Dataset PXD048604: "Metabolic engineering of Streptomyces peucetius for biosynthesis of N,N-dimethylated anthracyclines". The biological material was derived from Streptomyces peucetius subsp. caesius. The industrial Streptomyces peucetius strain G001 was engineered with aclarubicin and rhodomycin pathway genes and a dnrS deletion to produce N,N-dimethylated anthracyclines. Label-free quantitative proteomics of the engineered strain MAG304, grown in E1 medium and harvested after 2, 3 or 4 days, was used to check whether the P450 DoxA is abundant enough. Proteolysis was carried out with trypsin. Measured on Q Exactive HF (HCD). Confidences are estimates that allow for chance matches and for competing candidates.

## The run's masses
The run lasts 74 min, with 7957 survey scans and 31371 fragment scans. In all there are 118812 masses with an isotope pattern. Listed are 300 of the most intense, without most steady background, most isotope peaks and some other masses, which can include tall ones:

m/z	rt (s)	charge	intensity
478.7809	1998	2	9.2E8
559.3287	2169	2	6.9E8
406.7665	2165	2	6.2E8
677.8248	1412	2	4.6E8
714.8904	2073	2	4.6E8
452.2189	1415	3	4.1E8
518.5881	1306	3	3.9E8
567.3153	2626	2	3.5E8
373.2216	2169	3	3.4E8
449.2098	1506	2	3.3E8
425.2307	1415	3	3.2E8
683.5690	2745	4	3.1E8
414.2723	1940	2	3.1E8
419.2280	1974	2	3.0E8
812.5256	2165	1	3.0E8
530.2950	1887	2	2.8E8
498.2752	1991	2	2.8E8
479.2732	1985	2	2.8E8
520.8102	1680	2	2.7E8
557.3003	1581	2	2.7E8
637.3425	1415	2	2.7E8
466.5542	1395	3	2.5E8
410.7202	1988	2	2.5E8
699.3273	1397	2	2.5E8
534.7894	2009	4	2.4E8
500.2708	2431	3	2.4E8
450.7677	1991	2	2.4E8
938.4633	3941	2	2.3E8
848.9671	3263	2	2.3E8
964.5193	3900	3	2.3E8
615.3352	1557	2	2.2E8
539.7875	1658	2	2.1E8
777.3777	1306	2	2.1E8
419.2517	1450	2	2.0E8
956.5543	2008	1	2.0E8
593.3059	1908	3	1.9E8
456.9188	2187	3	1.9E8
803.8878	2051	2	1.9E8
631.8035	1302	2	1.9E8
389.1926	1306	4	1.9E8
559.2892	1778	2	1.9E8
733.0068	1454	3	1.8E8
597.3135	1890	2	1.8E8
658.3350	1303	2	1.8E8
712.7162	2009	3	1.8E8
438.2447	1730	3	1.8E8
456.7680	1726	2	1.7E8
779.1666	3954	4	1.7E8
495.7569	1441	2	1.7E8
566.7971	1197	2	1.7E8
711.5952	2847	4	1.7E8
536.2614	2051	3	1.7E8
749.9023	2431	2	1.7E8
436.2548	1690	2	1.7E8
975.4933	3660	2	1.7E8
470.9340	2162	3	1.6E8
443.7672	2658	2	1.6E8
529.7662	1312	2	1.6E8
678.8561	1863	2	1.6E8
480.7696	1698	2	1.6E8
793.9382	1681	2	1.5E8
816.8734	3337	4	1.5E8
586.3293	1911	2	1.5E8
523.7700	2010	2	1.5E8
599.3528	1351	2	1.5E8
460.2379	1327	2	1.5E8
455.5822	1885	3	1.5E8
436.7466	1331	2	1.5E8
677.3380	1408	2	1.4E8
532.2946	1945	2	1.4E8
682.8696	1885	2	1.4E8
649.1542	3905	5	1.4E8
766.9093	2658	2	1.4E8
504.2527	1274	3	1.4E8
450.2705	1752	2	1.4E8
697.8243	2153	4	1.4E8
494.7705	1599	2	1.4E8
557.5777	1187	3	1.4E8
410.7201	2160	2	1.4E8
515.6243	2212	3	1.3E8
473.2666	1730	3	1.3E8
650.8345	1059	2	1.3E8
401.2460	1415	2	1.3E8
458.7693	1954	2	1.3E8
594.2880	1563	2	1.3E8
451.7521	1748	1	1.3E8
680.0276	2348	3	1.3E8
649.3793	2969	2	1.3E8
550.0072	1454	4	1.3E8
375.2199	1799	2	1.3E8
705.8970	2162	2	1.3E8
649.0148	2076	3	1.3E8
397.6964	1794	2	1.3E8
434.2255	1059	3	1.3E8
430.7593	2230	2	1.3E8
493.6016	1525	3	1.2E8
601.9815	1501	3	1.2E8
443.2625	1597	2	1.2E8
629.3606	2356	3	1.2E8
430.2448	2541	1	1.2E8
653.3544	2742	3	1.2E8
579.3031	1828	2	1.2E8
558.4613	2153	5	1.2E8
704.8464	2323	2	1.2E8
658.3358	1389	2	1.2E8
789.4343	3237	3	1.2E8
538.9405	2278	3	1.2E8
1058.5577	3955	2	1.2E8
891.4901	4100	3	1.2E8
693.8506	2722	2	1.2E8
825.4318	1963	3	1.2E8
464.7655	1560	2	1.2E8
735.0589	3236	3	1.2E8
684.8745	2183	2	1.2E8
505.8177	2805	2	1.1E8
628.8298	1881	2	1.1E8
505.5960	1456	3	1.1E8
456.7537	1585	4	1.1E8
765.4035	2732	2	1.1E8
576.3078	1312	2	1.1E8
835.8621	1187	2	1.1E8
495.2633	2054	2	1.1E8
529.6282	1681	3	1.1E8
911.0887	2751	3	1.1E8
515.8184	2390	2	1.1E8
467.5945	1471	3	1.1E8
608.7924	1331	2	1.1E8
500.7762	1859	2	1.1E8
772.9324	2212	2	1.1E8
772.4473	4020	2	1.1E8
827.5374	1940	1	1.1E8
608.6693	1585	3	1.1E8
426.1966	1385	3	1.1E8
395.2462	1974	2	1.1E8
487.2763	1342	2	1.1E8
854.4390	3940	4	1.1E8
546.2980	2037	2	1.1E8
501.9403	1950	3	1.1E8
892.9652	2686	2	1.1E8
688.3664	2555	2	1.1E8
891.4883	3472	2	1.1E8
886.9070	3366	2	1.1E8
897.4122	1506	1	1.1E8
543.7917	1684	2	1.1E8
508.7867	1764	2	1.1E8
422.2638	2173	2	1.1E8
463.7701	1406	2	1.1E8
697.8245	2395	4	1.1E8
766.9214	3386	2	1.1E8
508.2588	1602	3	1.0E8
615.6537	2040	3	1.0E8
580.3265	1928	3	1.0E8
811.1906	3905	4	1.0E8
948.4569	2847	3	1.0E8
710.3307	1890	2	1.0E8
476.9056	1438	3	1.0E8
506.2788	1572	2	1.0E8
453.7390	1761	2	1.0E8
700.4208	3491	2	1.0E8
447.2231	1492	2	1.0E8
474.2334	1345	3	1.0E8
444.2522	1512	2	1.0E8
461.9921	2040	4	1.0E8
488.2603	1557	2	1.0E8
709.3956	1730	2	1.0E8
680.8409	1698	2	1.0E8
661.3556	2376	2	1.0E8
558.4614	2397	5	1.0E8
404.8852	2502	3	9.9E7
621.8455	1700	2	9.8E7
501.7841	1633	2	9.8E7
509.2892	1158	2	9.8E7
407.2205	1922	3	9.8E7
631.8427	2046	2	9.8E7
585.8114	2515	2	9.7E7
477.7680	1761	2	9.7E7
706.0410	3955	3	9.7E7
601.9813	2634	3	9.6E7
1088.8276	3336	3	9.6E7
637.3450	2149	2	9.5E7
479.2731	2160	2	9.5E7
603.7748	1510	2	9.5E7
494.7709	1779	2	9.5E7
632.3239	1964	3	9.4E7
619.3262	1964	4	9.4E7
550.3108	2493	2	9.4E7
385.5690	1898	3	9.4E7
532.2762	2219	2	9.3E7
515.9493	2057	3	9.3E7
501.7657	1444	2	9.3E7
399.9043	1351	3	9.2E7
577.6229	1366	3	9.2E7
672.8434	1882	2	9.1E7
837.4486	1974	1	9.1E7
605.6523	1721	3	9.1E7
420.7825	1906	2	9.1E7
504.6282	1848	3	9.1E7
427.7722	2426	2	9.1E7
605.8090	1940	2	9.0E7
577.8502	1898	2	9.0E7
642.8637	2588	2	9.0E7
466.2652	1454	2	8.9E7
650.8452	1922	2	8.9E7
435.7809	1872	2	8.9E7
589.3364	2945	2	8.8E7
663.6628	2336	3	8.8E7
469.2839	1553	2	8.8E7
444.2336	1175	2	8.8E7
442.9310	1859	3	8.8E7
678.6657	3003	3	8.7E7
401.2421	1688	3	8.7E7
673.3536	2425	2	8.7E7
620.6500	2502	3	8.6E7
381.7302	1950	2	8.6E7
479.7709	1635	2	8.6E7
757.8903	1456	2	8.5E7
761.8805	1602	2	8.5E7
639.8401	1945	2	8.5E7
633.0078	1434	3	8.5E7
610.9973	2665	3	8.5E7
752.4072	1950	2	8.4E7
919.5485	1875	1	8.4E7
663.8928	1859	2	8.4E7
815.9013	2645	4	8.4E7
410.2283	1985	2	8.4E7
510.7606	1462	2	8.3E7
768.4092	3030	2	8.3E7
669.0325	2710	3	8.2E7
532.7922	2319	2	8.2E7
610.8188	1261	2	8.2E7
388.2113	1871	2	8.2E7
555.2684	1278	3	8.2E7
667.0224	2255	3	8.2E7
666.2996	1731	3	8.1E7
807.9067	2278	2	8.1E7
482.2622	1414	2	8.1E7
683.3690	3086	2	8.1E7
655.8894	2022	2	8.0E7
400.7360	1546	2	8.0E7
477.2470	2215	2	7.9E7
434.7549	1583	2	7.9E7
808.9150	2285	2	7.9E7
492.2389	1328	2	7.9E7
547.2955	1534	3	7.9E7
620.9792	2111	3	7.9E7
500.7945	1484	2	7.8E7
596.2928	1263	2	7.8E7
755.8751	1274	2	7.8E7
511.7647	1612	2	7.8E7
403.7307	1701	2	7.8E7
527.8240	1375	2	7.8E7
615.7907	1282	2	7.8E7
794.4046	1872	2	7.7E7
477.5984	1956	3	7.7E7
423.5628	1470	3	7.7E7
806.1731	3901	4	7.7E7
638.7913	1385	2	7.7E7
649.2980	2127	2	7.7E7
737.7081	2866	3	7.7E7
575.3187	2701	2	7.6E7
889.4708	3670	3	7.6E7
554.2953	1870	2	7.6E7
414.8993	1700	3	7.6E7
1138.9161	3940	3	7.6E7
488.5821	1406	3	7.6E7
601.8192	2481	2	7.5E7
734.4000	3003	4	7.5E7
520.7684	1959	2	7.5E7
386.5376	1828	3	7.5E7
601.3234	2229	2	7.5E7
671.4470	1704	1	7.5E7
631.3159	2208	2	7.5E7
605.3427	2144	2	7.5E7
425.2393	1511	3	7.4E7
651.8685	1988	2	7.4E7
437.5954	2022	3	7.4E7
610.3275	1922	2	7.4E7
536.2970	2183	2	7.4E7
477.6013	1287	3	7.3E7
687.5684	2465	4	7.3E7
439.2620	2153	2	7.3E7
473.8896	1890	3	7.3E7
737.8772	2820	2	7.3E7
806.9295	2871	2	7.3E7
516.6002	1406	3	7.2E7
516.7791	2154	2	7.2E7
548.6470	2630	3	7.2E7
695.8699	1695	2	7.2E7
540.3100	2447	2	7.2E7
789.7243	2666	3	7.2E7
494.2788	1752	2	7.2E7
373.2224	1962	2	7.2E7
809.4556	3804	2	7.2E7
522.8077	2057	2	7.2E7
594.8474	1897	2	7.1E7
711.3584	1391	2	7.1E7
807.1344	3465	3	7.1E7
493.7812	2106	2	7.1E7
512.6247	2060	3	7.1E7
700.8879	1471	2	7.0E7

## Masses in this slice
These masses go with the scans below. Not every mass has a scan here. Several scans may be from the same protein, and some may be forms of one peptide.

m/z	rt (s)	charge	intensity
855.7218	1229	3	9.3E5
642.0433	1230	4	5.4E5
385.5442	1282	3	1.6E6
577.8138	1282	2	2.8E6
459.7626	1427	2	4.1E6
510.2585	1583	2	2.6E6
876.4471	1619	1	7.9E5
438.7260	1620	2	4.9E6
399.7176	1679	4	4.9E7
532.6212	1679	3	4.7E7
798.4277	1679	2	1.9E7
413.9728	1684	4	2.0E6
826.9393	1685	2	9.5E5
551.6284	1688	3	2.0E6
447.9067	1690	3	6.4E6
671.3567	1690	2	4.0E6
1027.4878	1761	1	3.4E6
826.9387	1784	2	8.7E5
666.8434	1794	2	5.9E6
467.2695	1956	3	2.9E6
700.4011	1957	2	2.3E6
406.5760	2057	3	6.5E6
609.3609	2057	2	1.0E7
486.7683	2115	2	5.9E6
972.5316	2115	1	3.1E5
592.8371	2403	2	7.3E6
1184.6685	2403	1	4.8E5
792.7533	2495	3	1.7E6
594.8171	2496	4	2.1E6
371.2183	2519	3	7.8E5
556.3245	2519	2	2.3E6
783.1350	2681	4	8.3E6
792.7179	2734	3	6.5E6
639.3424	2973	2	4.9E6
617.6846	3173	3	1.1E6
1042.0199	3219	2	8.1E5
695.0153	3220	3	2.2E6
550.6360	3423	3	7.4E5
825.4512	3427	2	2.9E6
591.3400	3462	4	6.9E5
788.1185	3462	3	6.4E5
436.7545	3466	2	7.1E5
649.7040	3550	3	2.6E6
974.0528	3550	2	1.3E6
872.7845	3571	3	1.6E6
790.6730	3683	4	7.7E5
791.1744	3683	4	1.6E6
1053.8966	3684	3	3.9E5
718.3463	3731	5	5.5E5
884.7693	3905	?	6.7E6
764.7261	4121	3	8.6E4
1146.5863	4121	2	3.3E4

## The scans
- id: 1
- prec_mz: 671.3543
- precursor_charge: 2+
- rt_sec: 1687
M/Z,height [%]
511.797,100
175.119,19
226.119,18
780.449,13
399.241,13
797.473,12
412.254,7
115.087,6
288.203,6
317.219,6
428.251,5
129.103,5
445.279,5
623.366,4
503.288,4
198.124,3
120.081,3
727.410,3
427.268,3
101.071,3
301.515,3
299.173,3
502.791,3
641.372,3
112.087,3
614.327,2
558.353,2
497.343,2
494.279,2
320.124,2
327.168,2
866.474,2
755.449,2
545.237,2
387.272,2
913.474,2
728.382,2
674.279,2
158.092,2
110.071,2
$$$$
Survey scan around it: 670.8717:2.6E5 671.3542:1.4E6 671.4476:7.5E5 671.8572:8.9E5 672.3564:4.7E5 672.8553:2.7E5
Fragment ions:
  175.119 y1 +R
  558.353 y5
  797.473 y8 +PAA
  399.241 y8^2
  511.797 y10^2 +PQ
  320.124 b3 +FGD
  545.237 b5 +PQ
  158.092 y1-NH3
  780.449 y8-NH3
  503.288 y10-NH3^2
  198.124 int. PQ-CO
  226.119 int. PQ
  299.173 int. AGLG
  101.071 imm Q
  112.087 imm R-NH3
  120.081 imm F
Matches: {"FGDPQPAAGLGRR": "80%"}

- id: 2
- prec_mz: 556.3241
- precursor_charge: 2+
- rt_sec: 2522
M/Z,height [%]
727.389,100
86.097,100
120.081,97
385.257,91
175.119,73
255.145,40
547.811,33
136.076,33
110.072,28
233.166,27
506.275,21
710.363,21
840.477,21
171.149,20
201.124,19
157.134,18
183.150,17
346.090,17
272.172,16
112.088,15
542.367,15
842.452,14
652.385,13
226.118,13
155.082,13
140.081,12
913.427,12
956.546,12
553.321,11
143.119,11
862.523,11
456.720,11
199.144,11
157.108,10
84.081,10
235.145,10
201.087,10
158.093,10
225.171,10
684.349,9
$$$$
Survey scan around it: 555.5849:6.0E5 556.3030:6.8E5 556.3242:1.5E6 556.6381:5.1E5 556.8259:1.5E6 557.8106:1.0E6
Fragment ions:
  175.119 y1 +R
  272.172 y2 +P
  385.257 y3 +L
  842.452 y7
  727.389 b6
  840.477 b7 +L
  157.108 y1-H2O
  158.093 y1-NH3
  255.145 y2-NH3
  710.363 b6-NH3
  547.811 prec-NH3^2
  86.097 imm L/I
  112.088 imm R-NH3
Matches: {"RIVGWDLPR": "99%"}

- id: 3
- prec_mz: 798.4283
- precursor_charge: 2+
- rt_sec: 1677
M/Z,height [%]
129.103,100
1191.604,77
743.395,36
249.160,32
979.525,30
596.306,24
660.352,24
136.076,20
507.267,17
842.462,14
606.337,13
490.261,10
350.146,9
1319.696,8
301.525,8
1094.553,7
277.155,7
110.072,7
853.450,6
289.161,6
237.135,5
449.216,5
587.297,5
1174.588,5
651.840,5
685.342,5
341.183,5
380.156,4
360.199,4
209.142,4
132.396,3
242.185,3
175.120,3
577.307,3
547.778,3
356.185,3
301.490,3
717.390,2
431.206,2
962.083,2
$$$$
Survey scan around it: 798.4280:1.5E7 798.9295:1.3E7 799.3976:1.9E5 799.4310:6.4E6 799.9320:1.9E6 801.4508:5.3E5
Fragment ions:
  175.120 y1 +R
  289.161 y3 +GG
  360.199 y4 +A
  507.267 y5 +F
  606.337 y6 +V
  743.395 y7 +H
  842.462 y8 +V
  979.525 y9 +H
  490.261 y9^2
  1094.553 y10 +D
  547.778 y10^2
  1191.604 y11 +P
  596.306 y11^2
  1319.696 y12 +K
  660.352 y12^2
  277.155 b2 +YI
  853.450 b7
  1174.588 y11-NH3
  587.297 y11-H2O^2
  651.840 y12-NH3^2
  249.160 a2
  209.142 int. HV-CO
  237.135 int. HV
  242.185 int. IK
  341.183 int. KPD
  350.146 int. PDH
  449.216 int. PDHV
  685.342 int. PDHVHV
  110.072 imm H
  136.076 imm Y
Matches: {"YIKPDHVHVFAGGR": "99%"}

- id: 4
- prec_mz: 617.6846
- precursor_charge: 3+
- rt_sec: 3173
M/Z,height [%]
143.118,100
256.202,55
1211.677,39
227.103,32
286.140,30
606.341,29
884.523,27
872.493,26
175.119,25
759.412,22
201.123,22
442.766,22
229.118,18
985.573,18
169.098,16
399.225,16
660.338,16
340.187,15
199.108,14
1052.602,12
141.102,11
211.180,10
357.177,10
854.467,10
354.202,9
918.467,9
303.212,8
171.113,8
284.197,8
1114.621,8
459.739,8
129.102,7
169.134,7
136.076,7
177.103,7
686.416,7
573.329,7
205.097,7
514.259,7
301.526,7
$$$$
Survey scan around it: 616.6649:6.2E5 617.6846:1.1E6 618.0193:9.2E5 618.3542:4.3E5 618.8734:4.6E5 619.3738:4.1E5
Fragment ions: none made
Matches: unidentified

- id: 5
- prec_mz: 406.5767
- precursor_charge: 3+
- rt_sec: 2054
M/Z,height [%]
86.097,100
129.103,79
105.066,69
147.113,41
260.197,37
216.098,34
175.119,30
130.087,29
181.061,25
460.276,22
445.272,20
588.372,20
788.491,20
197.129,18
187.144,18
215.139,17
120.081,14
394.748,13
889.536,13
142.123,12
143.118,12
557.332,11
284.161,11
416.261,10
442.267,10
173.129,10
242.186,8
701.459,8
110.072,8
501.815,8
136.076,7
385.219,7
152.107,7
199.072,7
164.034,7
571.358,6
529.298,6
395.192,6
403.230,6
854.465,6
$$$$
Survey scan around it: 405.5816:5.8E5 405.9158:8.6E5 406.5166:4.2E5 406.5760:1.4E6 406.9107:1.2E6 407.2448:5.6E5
Fragment ions:
  147.113 y1 +K
  260.197 y2 +L
  460.276 y4 +AE
  588.372 y5 +K
  701.459 y6 +L
  788.491 y7 +S
  394.748 y7^2
  889.536 y8 +T
  445.272 y8^2
  501.815 y9^2 +L
  216.098 b2 +SQ
  129.103 y1-H2O
  130.087 y1-NH3
  242.186 y2-H2O
  442.267 y4-H2O
  557.332 y10-NH3^2
  199.072 b2-NH3
  187.144 int. LT-CO
  197.129 int. LT-H2O
  215.139 int. LT
  86.097 imm L/I
Matches: {"SQLTSLKAELK": "99%"}

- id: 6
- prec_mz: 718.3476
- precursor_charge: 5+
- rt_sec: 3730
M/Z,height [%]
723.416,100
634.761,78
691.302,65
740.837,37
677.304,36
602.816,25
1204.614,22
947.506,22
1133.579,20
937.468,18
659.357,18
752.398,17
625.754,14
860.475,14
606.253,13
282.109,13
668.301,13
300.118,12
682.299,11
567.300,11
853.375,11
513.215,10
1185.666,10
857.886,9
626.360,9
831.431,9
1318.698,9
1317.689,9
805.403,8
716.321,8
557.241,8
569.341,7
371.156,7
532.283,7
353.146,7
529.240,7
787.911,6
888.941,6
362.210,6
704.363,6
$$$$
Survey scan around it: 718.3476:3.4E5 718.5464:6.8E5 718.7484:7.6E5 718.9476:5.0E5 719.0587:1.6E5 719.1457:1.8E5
Fragment ions:
  569.341 y5
  626.360 y6 +G
  723.416 y7 +P
  362.210 y7^2
  860.475 y8 +H
  947.506 y9 +S
  1133.579 y10 +W
  567.300 y10^2
  1204.614 y11 +A
  602.816 y11^2
  1317.689 y12 +I
  659.357 y12^2
  752.398 y13^2 +W
  787.911 y14^2 +A
  831.431 y15^2 +S
  888.941 y16^2 +D
  937.468 y17^2 +P
  716.321 b6
  853.375 b7 +H
  513.215 b9^2 +GD
  606.253 b11^2 +AD
  634.761 b12^2 +G
  691.302 b13^2 +L
  740.837 b14^2 +V
  857.886 b16^2 +FS
  625.754 b12-H2O^2
  682.299 b13-H2O^2
  282.109 int. SPD-H2O
  300.118 int. SPD
  371.156 int. PDSA
  1318.698 y12+i
Matches: {"EVDRSEHGDADGLVFSPDSAWIAWSHPGPSPLR": "50%", "EVDRSEHGDADGLVFSPDSAWLAWSHPGPSPLR": "50%"}
The sequence fits with Ile and with Leu.

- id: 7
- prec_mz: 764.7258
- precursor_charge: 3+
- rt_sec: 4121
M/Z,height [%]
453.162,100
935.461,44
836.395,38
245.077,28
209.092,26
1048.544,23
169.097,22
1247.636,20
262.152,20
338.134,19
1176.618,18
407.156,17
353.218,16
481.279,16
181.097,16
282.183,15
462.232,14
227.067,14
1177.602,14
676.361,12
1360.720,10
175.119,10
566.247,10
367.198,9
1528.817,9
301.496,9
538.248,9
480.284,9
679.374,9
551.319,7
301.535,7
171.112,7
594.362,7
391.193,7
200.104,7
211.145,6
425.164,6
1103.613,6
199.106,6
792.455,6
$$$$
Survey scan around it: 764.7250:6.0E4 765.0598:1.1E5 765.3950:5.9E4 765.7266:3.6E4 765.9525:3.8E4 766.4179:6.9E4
Fragment ions:
  175.119 y1 +R
  262.152 y2 +S
  391.193 y3 +E
  462.232 y4 +A
  676.361 y6 +TL
  836.395 y7 +C(+57.02)
  935.461 y8 +V
  1048.544 y9 +I
  1176.618 y10 +Q
  1247.636 y11 +A
  1360.720 y12 +L
  1528.817 y14 +PA
  209.092 b2 +(-17.03)-QP
  338.134 b3 +E
  453.162 b4 +D
  566.247 b5 +L
  181.097 a2
  425.164 a4
  538.248 a5
  169.097 int. PA
  171.112 int. PT-CO
  199.106 int. PT
  200.104 int. AQ
  211.145 int. LP
  227.067 int. ED-H2O
  245.077 int. ED
  282.183 int. PAL
  353.218 int. PALA
  367.198 int. PTPA
  480.284 int. PTPAL
  481.279 int. PALAQ
  551.319 int. PTPALA
  594.362 int. PALAQI
Matches: {"(-17.03)-QPEDLPTPALAQIVC(+57.02)TLAESR": "99%"}

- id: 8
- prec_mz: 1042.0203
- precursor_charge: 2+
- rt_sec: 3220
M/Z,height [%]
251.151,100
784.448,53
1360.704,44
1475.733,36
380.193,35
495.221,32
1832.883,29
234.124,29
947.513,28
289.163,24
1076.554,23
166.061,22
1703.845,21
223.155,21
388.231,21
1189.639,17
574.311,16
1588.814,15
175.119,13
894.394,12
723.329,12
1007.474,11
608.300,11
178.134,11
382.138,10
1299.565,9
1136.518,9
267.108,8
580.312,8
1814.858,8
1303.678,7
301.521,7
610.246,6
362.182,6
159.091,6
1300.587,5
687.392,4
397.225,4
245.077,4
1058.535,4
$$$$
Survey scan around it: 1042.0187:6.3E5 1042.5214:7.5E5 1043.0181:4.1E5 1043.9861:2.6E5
Fragment ions:
  175.119 y1 +R
  289.163 y3 +GG
  388.231 y4 +V
  574.311 y5 +W
  687.392 y6 +L
  784.448 y7 +P
  947.513 y8 +Y
  1076.554 y9 +E
  1189.639 y10 +I
  1303.678 y11 +N
  1360.704 y12 +G
  1475.733 y13 +D
  1588.814 y14 +I
  1703.845 y15 +D
  1832.883 y16 +E
  251.151 b2 +LH
  380.193 b3 +E
  495.221 b4 +D
  608.300 b5 +I
  723.329 b6 +D
  894.394 b8 +GN
  1007.474 b9 +I
  1136.518 b10 +E
  1058.535 y9-H2O
  1814.858 y16-H2O
  362.182 b3-H2O
  223.155 a2
  580.312 a5
  245.077 int. ED
  267.108 int. HE
  382.138 int. HED
  397.225 int. PLW
  159.091 imm W
Matches: {"LHEDIDGNIEYPLWVGGR": "99%"}

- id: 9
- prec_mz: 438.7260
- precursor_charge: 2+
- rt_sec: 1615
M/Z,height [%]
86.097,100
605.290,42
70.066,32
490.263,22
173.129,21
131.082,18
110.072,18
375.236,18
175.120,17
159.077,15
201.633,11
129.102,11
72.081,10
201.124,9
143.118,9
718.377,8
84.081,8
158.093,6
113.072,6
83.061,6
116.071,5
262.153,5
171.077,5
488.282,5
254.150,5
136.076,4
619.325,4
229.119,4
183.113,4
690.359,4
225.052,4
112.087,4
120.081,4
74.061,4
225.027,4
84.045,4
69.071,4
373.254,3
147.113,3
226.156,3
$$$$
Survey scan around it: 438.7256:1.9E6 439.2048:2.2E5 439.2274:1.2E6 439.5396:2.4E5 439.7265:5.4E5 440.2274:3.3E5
Fragment ions:
  175.120 y1 +R
  262.153 y2 +S
  375.236 y3 +L
  490.263 y4 +D
  605.290 y5 +D
  718.377 y6 +I
  159.077 b2 +AS
  158.093 y1-NH3
  254.150 b3-H2O
  131.082 a2
  173.129 int. SI-CO
  183.113 int. SI-H2O
  201.124 int. SI
  229.119 int. ID
  86.097 imm L/I
  112.087 imm R-NH3
Matches: {"ASIDDLSR": "99%"}

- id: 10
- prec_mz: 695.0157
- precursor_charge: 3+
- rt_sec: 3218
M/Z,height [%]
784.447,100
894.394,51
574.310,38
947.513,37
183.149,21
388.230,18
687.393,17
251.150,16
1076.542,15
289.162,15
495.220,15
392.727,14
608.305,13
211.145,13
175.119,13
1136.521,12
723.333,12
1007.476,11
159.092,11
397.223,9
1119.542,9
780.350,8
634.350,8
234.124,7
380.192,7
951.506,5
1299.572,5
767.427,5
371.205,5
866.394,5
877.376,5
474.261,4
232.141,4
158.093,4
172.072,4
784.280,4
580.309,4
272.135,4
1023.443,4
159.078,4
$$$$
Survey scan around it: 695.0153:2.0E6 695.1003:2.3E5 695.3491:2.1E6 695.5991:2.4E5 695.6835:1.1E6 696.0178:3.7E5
Same neutral mass as scan 8, at another charge and at about the same time. Recurring here: that scan's b10, y1, y3, y4, y5, y6, y7 and y8.
Fragment ions:
  175.119 y1 +R
  232.141 y2 +G
  289.162 y3 +G
  388.230 y4 +V
  574.310 y5 +W
  687.393 y6 +L
  784.447 y7 +P
  392.727 y7^2
  947.513 y8 +Y
  474.261 y8^2
  251.150 b2 +LH
  380.192 b3 +E
  495.220 b4 +D
  608.305 b5 +I
  723.333 b6 +D
  780.350 b7 +G
  894.394 b8 +N
  1007.476 b9 +I
  1136.521 b10 +E
  158.093 y1-NH3
  272.135 y3-NH3
  371.205 y4-NH3
  767.427 y7-NH3
  877.376 b8-NH3
  580.309 a5
  172.072 int. GN
  183.149 int. PL-CO
  211.145 int. PL
  397.223 int. PLW
  159.092 imm W
Matches: {"LHEDIDGNIEYPLWVGGR": "99%"}

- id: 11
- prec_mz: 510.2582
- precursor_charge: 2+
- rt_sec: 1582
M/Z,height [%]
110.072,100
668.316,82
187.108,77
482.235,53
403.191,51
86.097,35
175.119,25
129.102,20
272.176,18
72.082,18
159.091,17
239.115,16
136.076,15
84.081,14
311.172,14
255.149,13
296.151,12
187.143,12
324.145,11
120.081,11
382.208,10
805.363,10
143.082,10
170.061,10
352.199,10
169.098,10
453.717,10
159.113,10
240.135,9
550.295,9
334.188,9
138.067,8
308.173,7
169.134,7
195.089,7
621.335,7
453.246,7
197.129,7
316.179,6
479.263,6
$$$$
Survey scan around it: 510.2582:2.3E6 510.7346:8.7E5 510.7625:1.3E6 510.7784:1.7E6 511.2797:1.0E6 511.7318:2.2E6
Fragment ions:
  175.119 y1 +R
  482.235 y4 +GSY
  668.316 y5 +W
  403.191 y6^2 +H
  453.717 y7^2 +T
  352.199 b3 +LTH
  197.129 b2-H2O
  334.188 b3-H2O
  187.143 a2
  239.115 int. TH
  296.151 int. HW-CO
  324.145 int. HW
  86.097 imm L/I
  110.072 imm H
  136.076 imm Y
  159.091 imm W
Matches: {"LTHWGSYR": "99%"}

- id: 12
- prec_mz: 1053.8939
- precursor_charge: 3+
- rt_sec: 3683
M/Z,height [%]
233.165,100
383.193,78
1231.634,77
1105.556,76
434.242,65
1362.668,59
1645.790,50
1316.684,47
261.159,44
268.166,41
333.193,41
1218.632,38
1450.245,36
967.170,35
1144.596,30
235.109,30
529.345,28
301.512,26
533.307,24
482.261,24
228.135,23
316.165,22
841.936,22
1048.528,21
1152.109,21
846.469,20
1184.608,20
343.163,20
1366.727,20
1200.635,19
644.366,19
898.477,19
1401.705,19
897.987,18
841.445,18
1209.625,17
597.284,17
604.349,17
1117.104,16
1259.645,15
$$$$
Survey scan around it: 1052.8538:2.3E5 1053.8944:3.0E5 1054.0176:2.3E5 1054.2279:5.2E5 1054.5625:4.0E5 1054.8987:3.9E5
Fragment ions:
  333.193 y2 +WK
  434.242 y3 +T
  533.307 y4 +V
  604.349 y5 +A
  846.469 y7 +EL
  1048.528 y9 +SD
  1105.556 y10 +G
  1218.632 y11 +L
  1152.109 y21^2
  1209.625 y22^2 +D
  1316.684 y24^2 +DV
  1401.705 y26^2 +AV
  1450.245 y27^2 +P
  967.170 y27^3
  261.159 b2 +IF
  316.165 y2-NH3
  1200.635 y11-H2O
  233.165 a2
  268.166 int. PAV
  383.193 int. PAVD
  482.261 int. PAVDV
  597.284 int. PAVDVD
Matches: {"IFPAVDVDASGTRKEEILLGSDELAVTWK": "90%"}

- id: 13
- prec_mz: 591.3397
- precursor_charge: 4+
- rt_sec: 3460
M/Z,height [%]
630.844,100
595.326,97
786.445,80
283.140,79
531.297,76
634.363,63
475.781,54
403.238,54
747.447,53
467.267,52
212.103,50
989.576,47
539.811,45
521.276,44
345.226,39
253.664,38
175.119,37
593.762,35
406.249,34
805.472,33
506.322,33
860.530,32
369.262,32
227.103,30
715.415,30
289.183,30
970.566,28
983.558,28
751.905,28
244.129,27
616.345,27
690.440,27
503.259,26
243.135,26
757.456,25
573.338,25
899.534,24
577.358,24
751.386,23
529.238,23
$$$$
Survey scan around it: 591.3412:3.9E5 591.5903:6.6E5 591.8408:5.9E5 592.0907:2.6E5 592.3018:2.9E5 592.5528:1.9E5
Fragment ions:
  406.249 y3 +KMK
  521.276 y4 +D
  634.363 y5 +L
  747.447 y6 +L
  860.530 y7 +L
  989.576 y8 +E
  715.415 y12^2
  369.262 b3 +RVL
  506.322 b4 +H
  253.664 b4^2
  577.358 b5 +A
  289.183 b5^2
  690.440 b6 +L
  805.472 b7 +D
  403.238 b7^2
  467.267 b8^2 +Q
  531.297 b9^2 +Q
  595.326 b10^2 +Q
  630.844 b11^2 +A
  751.905 b13^2 +IE
  503.259 y4-H2O
  616.345 y5-H2O
  243.135 int. IE
  244.129 int. DK
Matches: {"RVLHALDQQQAIELLLDKMK": "99%"}

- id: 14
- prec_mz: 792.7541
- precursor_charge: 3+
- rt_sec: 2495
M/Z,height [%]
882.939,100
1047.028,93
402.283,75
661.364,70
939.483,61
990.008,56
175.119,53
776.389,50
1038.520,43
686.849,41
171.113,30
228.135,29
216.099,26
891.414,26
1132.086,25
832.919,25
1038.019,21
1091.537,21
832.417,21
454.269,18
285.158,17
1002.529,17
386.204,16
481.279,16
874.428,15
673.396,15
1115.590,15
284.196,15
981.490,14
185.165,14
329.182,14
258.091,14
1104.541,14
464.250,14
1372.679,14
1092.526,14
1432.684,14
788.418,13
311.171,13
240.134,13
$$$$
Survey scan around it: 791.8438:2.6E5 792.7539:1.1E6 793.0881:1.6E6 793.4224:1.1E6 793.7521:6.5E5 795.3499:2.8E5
Fragment ions:
  175.119 y1 +R
  402.283 y3 +KV
  661.364 y6 +SGD
  776.389 y7 +D
  891.414 y8 +D
  1091.537 y10 +SI
  832.417 y15^2
  882.939 y16^2 +T
  939.483 y17^2 +L
  990.008 y18^2 +T
  1047.028 y19^2 +N
  1132.086 y21^2 +GI
  171.113 b2 +LG
  284.196 b3 +I
  874.428 y16-NH3^2
  981.490 y18-NH3^2
  1038.019 y19-H2O^2
  1038.520 y19-NH3^2
  481.279 b5-H2O
  216.099 int. NT
  228.135 int. IN
  285.158 int. GIN
  311.171 int. INT-H2O
  329.182 int. INT
  386.204 int. GINT
  832.919 y15^2+i
Matches: {"LGINTLTSTRVESIDDSGDKVR": "99%"}

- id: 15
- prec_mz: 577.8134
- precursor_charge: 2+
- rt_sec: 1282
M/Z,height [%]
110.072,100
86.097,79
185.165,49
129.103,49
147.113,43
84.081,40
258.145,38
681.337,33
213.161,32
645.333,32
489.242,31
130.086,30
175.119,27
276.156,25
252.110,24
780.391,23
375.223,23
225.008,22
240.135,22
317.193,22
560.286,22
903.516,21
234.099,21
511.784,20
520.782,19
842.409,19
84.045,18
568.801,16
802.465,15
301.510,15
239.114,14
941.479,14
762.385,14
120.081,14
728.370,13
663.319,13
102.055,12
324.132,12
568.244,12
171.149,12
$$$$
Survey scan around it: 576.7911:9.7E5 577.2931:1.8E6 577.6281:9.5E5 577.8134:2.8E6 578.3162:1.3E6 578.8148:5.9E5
Fragment ions:
  147.113 y1 +K
  276.156 y2 +E
  375.223 y3 +V
  802.465 y7
  903.516 y8 +T
  520.782 y9^2 +H
  252.110 b3 +GGH
  568.244 b6 +TSQ
  681.337 b7 +L
  780.391 b8 +V
  129.103 y1-H2O
  130.086 y1-NH3
  258.145 y2-H2O
  511.784 y9-H2O^2
  234.099 b3-H2O
  663.319 b7-H2O
  762.385 b8-H2O
  568.801 prec-H2O^2
  185.165 int. LV-CO
  213.161 int. LV
  239.114 int. HT
  84.045 imm E-H2O
  84.081 imm K-NH3
  86.097 imm L/I
  102.055 imm E
  110.072 imm H
Matches: {"GGHTSQLVVEK": "99%"}

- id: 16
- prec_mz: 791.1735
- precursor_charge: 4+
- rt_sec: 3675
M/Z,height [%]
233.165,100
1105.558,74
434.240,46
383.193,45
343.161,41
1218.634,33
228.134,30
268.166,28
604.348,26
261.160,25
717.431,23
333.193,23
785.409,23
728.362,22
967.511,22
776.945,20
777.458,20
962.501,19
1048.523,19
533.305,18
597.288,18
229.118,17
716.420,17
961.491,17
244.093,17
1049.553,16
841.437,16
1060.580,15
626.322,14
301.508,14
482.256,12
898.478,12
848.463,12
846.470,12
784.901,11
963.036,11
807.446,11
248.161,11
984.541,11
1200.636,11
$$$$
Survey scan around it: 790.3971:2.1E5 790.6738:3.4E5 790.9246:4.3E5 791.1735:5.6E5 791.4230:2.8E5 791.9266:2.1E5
Fragment ions:
  333.193 y2 +WK
  434.240 y3 +T
  533.305 y4 +V
  604.348 y5 +A
  717.431 y6 +L
  846.470 y7 +E
  961.491 y8 +D
  1048.523 y9 +S
  1105.558 y10 +G
  1218.634 y11 +L
  261.160 b2 +IF
  1200.636 y11-H2O
  784.901 b15-H2O^2
  785.409 b15-NH3^2
  962.501 b18-H2O^2
  233.165 a2
  268.166 int. PAV
  383.193 int. PAVD
  597.288 int. PAVDVD
Matches: {"IFPAVDVDASGTRKEEILLGSDELAVTWK via the M+2 peak": "90%"}

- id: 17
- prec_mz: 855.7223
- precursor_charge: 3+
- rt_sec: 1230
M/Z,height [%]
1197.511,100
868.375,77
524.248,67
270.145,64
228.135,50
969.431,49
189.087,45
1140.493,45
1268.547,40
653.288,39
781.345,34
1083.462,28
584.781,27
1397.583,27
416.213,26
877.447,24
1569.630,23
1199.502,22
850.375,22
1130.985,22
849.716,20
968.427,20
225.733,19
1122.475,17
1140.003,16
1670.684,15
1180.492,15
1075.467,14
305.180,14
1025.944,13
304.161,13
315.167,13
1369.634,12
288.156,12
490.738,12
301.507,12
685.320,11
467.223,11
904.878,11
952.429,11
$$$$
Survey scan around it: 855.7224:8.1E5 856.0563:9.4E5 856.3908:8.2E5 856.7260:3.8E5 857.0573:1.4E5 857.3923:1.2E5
Fragment ions:
  304.161 y2 +ER
  467.223 y3 +Y
  524.248 y4 +G
  653.288 y5 +E
  781.345 y6 +Q
  868.375 y7 +S
  969.431 y8 +T
  1083.462 y9 +N
  1140.493 y10 +G
  1197.511 y11 +G
  1268.547 y12 +A
  1397.583 y13 +E
  1569.630 y15 +GD
  1670.684 y16 +T
  968.427 y18^2 +KH
  1025.944 y19^2 +D
  1075.467 y20^2 +V
  189.087 b2 +TS
  288.156 b3 +V
  416.213 b4 +Q
  584.781 b11^2
  850.375 y7-H2O
  1122.475 y10-H2O
  1180.492 y11-NH3
  1130.985 y21-NH3^2
  270.145 b3-H2O
  877.447 b8-H2O
  849.716 prec-H2O^3
  228.135 int. VQ
  315.167 int. SVQ
Matches: {"TSVQVDKHTGDEAGGNTSQEGYER": "99%"}

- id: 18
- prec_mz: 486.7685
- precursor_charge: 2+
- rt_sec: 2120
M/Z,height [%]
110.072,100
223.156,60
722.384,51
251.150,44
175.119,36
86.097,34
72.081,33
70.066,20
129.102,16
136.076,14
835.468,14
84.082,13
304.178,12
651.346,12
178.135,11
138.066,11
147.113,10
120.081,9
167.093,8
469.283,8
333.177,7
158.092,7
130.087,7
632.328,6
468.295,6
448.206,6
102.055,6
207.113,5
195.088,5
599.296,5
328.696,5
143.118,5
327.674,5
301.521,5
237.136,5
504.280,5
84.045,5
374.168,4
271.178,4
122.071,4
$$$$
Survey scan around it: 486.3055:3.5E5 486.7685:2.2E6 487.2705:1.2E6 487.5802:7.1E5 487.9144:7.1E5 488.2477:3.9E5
Fragment ions:
  175.119 y1 +R
  504.280 y4 +LSE
  651.346 y5 +F
  722.384 y6 +A
  835.468 y7 +L
  251.150 b2 +HL
  158.092 y1-NH3
  374.168 y3-NH3
  304.178 b3-H2O
  223.156 a2
  84.045 imm E-H2O
  86.097 imm L/I
  102.055 imm E
  110.072 imm H
  120.081 imm F
Matches: {"HLAFLSER": "99%"}

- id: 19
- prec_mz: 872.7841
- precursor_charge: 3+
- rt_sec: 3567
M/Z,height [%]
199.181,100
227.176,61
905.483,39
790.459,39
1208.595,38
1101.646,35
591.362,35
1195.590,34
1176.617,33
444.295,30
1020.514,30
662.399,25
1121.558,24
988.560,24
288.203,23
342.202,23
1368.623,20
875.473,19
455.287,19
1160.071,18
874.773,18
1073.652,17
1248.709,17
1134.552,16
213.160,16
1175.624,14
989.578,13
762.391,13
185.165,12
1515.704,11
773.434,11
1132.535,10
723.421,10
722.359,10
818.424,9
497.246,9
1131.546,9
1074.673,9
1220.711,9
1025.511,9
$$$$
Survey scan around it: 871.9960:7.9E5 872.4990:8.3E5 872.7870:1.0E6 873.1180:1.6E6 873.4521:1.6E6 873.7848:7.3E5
Fragment ions:
  288.203 y2 +LR
  444.295 y4 +GV
  591.362 y5 +F
  662.399 y6 +A
  790.459 y7 +Q
  905.483 y8 +D
  1020.514 y9 +D
  1121.558 y10 +T
  1208.595 y11 +S
  1368.623 y12 +C(+57.02)
  1515.704 y13 +F
  1025.511 y18^2
  1131.546 y20^2 +PD
  1160.071 y21^2 +G
  1195.590 y22^2 +A
  227.176 b2 +LL
  723.421 b7
  988.560 b10 +PPA
  1101.646 b11 +I
  1248.709 b12 +F
  773.434 y7-NH3
  199.181 a2
  1073.652 a11
  1220.711 a12
  185.165 int. VL-CO
  213.160 int. VL
Matches: {"LLAGPDRPPAIFC(+57.02)STDDQAFGVLR": "99%"}

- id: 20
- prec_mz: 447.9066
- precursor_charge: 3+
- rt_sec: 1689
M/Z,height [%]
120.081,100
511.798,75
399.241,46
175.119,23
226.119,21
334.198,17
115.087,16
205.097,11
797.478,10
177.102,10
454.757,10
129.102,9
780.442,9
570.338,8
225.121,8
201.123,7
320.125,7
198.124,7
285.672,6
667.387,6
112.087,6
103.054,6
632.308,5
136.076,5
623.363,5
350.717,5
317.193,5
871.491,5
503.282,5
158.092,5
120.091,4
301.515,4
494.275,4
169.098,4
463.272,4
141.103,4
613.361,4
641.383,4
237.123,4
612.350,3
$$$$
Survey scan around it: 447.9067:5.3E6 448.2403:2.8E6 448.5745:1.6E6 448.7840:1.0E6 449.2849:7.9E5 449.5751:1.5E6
Fragment ions:
  175.119 y1 +R
  350.717 y7^2
  797.478 y8 +P
  399.241 y8^2
  463.272 y9^2 +Q
  511.798 y10^2 +P
  205.097 b2 +FG
  320.125 b3 +D
  158.092 y1-NH3
  780.442 y8-NH3
  454.757 y9-NH3^2
  503.282 y10-NH3^2
  177.102 a2
  141.103 int. PA-CO
  169.098 int. PA
  198.124 int. PQ-CO
  226.119 int. PQ
  112.087 imm R-NH3
  120.081 imm F
Matches: {"FGDPQPAAGLGRR": "99%"}

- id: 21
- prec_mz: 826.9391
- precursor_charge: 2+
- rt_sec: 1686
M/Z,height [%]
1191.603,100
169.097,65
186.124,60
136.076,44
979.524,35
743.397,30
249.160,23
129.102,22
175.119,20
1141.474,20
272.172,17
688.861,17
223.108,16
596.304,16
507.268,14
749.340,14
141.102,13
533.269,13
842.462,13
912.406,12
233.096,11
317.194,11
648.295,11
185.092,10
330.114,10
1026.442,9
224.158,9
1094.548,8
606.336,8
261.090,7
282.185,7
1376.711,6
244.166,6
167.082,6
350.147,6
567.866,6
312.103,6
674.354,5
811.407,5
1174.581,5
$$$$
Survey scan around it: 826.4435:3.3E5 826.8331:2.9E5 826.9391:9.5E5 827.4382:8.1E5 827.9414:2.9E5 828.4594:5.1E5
Against scan 3, the neutral mass is about 57.02 Da heavier. Shared peaks include that scan's y5, y6, y7, y8, y9, y10, y11 and y11^2. Shifted by that mass, divided by the ion's charge: scan 3's y12 to 1376.711, y12^2 to 688.861.
Fragment ions:
  175.119 y1 +R
  507.268 y5
  606.336 y6 +V
  743.397 y7 +H
  842.462 y8 +V
  979.524 y9 +H
  1094.548 y10 +D
  1191.603 y11 +P
  596.304 y11^2
  1376.711 y12 +K(+57.02)
  688.861 y12^2
  674.354 b5
  811.407 b6 +H
  1174.581 y11-NH3
  249.160 a2
  350.147 int. PDH
  136.076 imm Y
Matches: {"YIK(+57.02)PDHVHVFAGGR": "90%"}

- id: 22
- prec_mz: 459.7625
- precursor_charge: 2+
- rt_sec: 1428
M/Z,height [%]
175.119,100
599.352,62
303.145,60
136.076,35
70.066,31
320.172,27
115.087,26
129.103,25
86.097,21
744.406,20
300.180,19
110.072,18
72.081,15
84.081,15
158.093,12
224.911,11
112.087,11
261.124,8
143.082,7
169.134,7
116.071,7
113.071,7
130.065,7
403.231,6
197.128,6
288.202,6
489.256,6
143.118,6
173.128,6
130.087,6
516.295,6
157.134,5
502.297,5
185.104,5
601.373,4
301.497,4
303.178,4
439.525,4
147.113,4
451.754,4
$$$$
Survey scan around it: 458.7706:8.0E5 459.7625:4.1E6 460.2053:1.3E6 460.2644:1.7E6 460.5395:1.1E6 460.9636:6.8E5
Fragment ions:
  175.119 y1 +R
  403.231 y3 +LD
  502.297 y4 +V
  599.352 y5 +P
  300.180 y5^2
  320.172 b2 +YR
  516.295 b4 +PV
  744.406 b6 +LD
  158.093 y1-NH3
  303.145 b2-NH3
  169.134 int. PV-CO
  197.128 int. PV
  70.066 imm P
  72.081 imm V
  86.097 imm L/I
  112.087 imm R-NH3
  136.076 imm Y
Matches: {"YRPVLDR": "99%"}

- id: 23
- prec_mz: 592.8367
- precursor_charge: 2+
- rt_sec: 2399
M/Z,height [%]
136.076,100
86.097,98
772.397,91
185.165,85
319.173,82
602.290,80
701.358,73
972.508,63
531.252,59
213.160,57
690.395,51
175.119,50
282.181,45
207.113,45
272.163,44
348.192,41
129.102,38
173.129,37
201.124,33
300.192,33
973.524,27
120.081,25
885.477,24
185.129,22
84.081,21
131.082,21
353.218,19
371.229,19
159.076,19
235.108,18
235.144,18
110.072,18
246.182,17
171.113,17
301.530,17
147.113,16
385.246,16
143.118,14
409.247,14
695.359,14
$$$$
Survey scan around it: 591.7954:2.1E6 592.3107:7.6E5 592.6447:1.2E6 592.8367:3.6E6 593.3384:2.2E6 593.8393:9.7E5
Fragment ions:
  175.119 y1 +R
  319.173 y3 +GS
  531.252 y5 +PD
  602.290 y6 +A
  701.358 y7 +V
  772.397 y8 +A
  885.477 y9 +L
  972.508 y10 +S
  213.160 b2 +VL
  300.192 b3 +S
  282.181 b3-H2O
  185.165 a2
  143.118 int. AV-CO
  171.113 int. AV
  173.129 int. LS-CO
  185.129 int. LA
  201.124 int. LS
  272.163 int. SLA
  371.229 int. SLAV
  385.246 int. LSLA
  86.097 imm L/I
Matches: {"VLSLAVAPDGSR": "99%"}

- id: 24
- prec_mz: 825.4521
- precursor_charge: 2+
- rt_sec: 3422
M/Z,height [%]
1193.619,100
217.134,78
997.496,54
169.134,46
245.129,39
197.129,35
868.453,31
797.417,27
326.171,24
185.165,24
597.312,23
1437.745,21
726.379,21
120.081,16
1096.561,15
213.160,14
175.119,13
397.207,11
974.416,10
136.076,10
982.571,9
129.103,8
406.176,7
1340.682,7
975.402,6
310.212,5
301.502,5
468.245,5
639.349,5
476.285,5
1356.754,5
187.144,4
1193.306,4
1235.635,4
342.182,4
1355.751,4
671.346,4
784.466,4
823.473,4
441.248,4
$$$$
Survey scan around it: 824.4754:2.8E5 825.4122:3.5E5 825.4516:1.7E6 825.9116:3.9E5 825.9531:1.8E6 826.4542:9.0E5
Fragment ions:
  175.119 y1 +R
  476.285 y4 +STL
  639.349 y5 +Y
  726.379 y6 +S
  797.417 y7 +A
  868.453 y8 +A
  997.496 y9 +E
  1096.561 y10 +V
  1193.619 y11 +P
  597.312 y11^2
  1340.682 y12 +F
  1437.745 y13 +P
  213.160 b2 +IV
  310.212 b3 +P
  185.165 a2
  169.134 int. VP-CO
  197.129 int. VP
  217.134 int. PF-CO
  245.129 int. PF
  326.171 int. PVE
  342.182 int. PFP
  397.207 int. PVEA
  441.248 int. VPFP
  468.245 int. PVEAA
  120.081 imm F
  136.076 imm Y
Matches: {"IVPFPVEAASYSTLR": "99%"}

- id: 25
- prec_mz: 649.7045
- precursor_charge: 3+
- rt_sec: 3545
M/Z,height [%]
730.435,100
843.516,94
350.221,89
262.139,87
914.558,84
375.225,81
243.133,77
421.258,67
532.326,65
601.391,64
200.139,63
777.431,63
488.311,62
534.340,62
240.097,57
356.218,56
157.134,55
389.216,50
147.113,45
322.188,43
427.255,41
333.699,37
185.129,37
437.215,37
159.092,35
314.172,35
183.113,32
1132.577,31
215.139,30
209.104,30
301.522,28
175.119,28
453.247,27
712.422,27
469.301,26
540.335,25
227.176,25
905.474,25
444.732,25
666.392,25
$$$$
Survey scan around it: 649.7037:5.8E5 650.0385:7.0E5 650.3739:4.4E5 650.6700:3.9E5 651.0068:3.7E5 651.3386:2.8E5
Fragment ions:
  147.113 y1 +K
  262.139 y2 +D
  375.225 y3 +L
  488.311 y4 +L
  601.391 y5 +L
  730.435 y6 +E
  843.516 y7 +I
  914.558 y8 +A
  350.221 b3 +VLH
  421.258 b4 +A
  534.340 b5 +L
  777.431 b7 +DQ
  389.216 b7^2
  905.474 b8 +Q
  453.247 b8^2
  712.422 y6-H2O
  444.732 b8-NH3^2
  157.134 int. AL-CO
  185.129 int. AL
  209.104 int. HA
  215.139 int. IE-CO
  227.176 int. LL
  243.133 int. IE
  314.172 int. AIE
  322.188 int. LHA
  356.218 int. IEL
  427.255 int. AIEL
  437.215 int. HALD
  469.301 int. IELL
Matches: {"VLHALDQQQAIELLLDK": "99%"}

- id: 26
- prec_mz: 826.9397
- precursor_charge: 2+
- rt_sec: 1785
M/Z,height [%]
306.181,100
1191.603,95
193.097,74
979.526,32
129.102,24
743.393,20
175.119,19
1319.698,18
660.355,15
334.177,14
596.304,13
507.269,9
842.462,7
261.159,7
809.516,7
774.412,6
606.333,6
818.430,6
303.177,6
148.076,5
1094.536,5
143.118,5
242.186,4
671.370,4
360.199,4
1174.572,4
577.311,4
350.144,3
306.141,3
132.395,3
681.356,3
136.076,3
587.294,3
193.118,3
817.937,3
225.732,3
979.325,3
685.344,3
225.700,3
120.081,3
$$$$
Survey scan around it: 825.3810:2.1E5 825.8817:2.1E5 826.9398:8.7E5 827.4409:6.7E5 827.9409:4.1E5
Same precursor as scan 21, but 2 min later. A modification may sit on another residue here, which would move the fragments between the two sites. Shared peaks include scan 21's y1, y5, y6, y7, y8, y9, y11 and y11^2.
Fragment ions:
  175.119 y1 +R
  360.199 y4 +AGG
  507.269 y5 +F
  606.333 y6 +V
  743.393 y7 +H
  842.462 y8 +V
  979.526 y9 +H
  1191.603 y11 +PD
  596.304 y11^2
  1319.698 y12 +K
  660.355 y12^2
  334.177 b2 +(+57.02)-YI
  1174.572 y11-NH3
  587.294 y11-H2O^2
  193.097 a1
  306.181 a2
  817.937 prec-H2O^2
  818.430 prec-NH3^2
  242.186 int. IK
  350.144 int. PDH
  685.344 int. PDHVHV
  120.081 imm F
  136.076 imm Y
Matches: {"(+57.02)-YIKPDHVHVFAGGR": "70%"}

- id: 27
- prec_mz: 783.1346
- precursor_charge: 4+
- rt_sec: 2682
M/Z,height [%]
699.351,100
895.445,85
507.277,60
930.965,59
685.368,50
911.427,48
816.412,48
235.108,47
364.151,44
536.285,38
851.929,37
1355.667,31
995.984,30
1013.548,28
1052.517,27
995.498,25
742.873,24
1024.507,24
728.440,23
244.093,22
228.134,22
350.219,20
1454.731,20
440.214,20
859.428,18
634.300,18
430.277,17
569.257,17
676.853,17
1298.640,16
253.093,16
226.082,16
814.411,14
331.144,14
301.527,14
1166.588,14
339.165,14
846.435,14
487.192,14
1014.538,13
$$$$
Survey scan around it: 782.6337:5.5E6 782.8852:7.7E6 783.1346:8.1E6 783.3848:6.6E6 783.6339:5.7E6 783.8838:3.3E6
Fragment ions: none made
Matches: not identified

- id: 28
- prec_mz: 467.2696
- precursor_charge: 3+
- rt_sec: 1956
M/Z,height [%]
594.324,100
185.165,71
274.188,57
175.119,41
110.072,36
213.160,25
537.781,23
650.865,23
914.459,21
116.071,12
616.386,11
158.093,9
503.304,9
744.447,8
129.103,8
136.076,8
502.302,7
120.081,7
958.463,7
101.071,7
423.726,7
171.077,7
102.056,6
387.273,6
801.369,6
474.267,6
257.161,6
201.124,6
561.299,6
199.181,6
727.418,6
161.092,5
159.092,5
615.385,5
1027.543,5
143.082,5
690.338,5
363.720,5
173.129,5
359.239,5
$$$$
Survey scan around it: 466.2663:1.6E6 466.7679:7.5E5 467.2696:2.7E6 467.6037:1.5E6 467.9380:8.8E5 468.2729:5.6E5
Fragment ions:
  175.119 y1 +R
  274.188 y2 +V
  561.299 y5 +TGE
  690.338 y6 +E
  423.726 y7^2 +R
  537.781 y9^2 +VE
  594.324 y10^2 +L
  650.865 y11^2 +L
  213.160 b2 +VL
  158.093 y1-NH3
  257.161 y2-NH3
  958.463 y8-NH3
  185.165 a2
  102.056 imm E
Matches: {"VLLVERETGEVR": "99%"}

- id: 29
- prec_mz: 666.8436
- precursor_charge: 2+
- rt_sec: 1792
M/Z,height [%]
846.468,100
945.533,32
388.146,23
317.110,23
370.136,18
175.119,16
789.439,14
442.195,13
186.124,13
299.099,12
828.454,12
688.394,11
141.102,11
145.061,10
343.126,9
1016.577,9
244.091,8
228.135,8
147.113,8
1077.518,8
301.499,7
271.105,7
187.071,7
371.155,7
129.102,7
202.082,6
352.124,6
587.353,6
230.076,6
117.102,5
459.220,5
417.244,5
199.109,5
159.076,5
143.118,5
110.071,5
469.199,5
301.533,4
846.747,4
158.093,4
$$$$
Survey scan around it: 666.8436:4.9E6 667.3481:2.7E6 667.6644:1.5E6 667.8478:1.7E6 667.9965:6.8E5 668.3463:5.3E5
Fragment ions:
  175.119 y1 +R
  417.244 y3 +IE
  587.353 y5 +AV
  688.394 y6 +T
  789.439 y7 +T
  846.468 y8 +G
  945.533 y9 +V
  1016.577 y10 +A
  145.061 b2 +SG
  202.082 b3 +G
  317.110 b4 +D
  388.146 b5 +A
  158.093 y1-NH3
  828.454 y8-H2O
  299.099 b4-H2O
  370.136 b5-H2O
  469.199 b6-H2O
  159.076 int. GT
  187.071 int. DA
  228.135 int. AVG
  230.076 int. GGD
  244.091 int. GDA
Matches: {"SGGDAVGTTAVIER": "99%"}

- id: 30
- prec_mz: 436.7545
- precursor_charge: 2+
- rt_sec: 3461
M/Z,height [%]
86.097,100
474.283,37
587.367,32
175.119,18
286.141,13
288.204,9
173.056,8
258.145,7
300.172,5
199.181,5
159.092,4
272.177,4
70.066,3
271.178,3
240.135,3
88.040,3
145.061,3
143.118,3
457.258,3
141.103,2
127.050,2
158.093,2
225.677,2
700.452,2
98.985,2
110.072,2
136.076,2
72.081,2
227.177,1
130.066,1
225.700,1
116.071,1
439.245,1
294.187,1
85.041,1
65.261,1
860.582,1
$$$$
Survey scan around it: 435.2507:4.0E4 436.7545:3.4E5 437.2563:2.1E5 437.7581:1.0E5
Fragment ions:
  175.119 y1 +R
  288.204 y2 +L
  474.283 y3 +W
  587.367 y4 +L
  294.187 y4^2
  700.452 y5 +L
  173.056 b2 +DG
  286.141 b3 +L
  158.093 y1-NH3
  271.178 y2-NH3
  457.258 y3-NH3
  88.040 a1
  145.061 a2
  258.145 a3
  199.181 int. LL-CO
  227.177 int. LL
  272.177 int. LW-CO
  300.172 int. LW
  86.097 imm L/I
  159.092 imm W
Matches: {"DGLLWLR": "99%"}

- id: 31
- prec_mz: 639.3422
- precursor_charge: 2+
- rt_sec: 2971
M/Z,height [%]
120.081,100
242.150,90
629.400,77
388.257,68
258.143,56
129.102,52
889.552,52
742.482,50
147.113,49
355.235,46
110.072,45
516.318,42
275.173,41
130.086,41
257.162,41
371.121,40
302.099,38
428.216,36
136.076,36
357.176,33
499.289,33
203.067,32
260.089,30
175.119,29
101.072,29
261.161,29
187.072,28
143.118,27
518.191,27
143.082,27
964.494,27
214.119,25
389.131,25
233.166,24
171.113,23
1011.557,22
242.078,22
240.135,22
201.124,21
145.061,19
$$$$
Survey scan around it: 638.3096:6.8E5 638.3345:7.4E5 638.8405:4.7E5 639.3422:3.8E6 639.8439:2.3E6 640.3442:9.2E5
Fragment ions:
  147.113 y1 +K
  275.173 y2 +Q
  388.257 y3 +I
  516.318 y4 +Q
  629.400 y5 +L
  742.482 y6 +L
  889.552 y7 +F
  203.067 b2 +SN(+0.98)
  260.089 b3 +G
  389.131 b4 +E
  129.102 y1-H2O
  130.086 y1-NH3
  257.162 y2-H2O
  258.143 y2-NH3
  499.289 y4-NH3
  242.078 b3-H2O
  371.121 b4-H2O
  518.191 b5-H2O
  187.072 int. GE
  233.166 int. FL-CO
  242.150 int. LQ
  261.161 int. FL
  302.099 int. N(+0.98)GE
  355.235 int. LLQ
  101.072 imm Q
  120.081 imm F
Matches: {"SN(+0.98)GEFLLQIQK": "99%"}

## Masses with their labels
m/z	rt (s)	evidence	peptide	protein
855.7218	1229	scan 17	TSVQVDKHTGDEAGGNTSQEGYER	-
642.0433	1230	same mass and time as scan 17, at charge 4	TSVQVDKHTGDEAGGNTSQEGYER	-
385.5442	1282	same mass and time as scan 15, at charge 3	GGHTSQLVVEK	Tricorn protease homolog (A0ABY6I7V6)
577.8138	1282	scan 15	GGHTSQLVVEK	Tricorn protease homolog (A0ABY6I7V6)
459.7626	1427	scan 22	YRPVLDR	Tricorn protease homolog (A0ABY6I7V6)
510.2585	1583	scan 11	LTHWGSYR	Tricorn protease homolog (A0ABY6I7V6)
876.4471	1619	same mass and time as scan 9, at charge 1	ASIDDLSR	-
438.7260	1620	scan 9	ASIDDLSR	-
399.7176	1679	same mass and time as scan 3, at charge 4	YIKPDHVHVFAGGR	-
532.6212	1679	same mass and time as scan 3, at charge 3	YIKPDHVHVFAGGR	-
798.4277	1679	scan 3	YIKPDHVHVFAGGR	-
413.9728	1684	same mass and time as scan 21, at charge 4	YIK(+57.02)PDHVHVFAGGR	-
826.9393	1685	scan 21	YIK(+57.02)PDHVHVFAGGR	-
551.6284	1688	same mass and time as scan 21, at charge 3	YIK(+57.02)PDHVHVFAGGR	-
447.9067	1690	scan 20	FGDPQPAAGLGRR	-
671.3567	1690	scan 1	FGDPQPAAGLGRR (uncertain)	-
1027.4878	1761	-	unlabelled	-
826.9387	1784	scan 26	(+57.02)-YIKPDHVHVFAGGR (uncertain)	-
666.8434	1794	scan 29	SGGDAVGTTAVIER	-
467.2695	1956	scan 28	VLLVERETGEVR	Tricorn protease homolog (A0ABY6I7V6)
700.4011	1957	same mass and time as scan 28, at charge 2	VLLVERETGEVR	Tricorn protease homolog (A0ABY6I7V6)
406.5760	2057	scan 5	SQLTSLKAELK	-
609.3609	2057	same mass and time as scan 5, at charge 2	SQLTSLKAELK	-
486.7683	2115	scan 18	HLAFLSER	Tricorn protease homolog (A0ABY6I7V6)
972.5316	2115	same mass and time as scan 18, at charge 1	HLAFLSER	Tricorn protease homolog (A0ABY6I7V6)
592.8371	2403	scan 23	VLSLAVAPDGSR	Tricorn protease homolog (A0ABY6I7V6)
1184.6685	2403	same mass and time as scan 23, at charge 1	VLSLAVAPDGSR	Tricorn protease homolog (A0ABY6I7V6)
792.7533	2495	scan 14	LGINTLTSTRVESIDDSGDKVR	-
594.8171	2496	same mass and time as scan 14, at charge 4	LGINTLTSTRVESIDDSGDKVR	-
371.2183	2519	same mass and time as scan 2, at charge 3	RIVGWDLPR	Tricorn protease homolog (A0ABY6I7V6)
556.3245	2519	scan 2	RIVGWDLPR	Tricorn protease homolog (A0ABY6I7V6)
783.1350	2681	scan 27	unlabelled	-
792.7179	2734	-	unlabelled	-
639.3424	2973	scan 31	SN(+0.98)GEFLLQIQK	rho
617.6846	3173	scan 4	unlabelled	-
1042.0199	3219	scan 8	LHEDIDGNIEYPLWVGGR	Tricorn protease homolog (A0ABY6I7V6)
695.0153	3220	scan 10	LHEDIDGNIEYPLWVGGR	Tricorn protease homolog (A0ABY6I7V6)
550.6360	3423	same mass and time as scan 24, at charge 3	IVPFPVEAASYSTLR	Tricorn protease homolog (A0ABY6I7V6)
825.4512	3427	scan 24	IVPFPVEAASYSTLR	Tricorn protease homolog (A0ABY6I7V6)
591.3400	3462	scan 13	RVLHALDQQQAIELLLDKMK	rho
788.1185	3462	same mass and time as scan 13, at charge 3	RVLHALDQQQAIELLLDKMK	rho
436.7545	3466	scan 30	DGLLWLR	Tricorn protease homolog (A0ABY6I7V6)
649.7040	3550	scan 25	VLHALDQQQAIELLLDK	rho
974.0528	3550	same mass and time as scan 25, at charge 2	VLHALDQQQAIELLLDK	rho
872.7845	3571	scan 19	LLAGPDRPPAIFC(+57.02)STDDQAFGVLR	-
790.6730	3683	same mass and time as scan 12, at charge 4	IFPAVDVDASGTRKEEILLGSDELAVTWK	rho
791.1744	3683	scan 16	IFPAVDVDASGTRKEEILLGSDELAVTWK via the M+2 peak	rho
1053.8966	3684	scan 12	IFPAVDVDASGTRKEEILLGSDELAVTWK	rho
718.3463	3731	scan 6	EVDRSEHGDADGLVFSPDSAWIAWSHPGPSPLR (I or L uncertain)	Tricorn protease homolog (A0ABY6I7V6)
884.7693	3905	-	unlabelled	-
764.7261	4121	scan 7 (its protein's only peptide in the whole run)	(-17.03)-QPEDLPTPALAQIVC(+57.02)TLAESR	Lipoprotein (A0ABY6IHY7) (rests on one peptide)
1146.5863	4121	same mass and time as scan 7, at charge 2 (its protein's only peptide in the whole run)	(-17.03)-QPEDLPTPALAQIVC(+57.02)TLAESR	Lipoprotein (A0ABY6IHY7) (rests on one peptide)

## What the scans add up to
- Scans 2, 6, 8, 10, 11, 15, 18, 22, 23, 24, 28 and 30: 11 peptides of Tricorn protease homolog (OGH68_11550, A0ABY6I7V6). These scans cover residues 82-89, 182-199, 379-390, 400-444, 477-484, 556-570, 574-580, 711-717, 913-923 and 927-935 of its 1067 residues.
- Scans 12, 13, 16, 25 and 31: 4 peptides of Transcription termination factor Rho (rho, A0ABY6IBZ3). These scans cover residues 612-640, 643-662 and 666-676 of its 686 residues.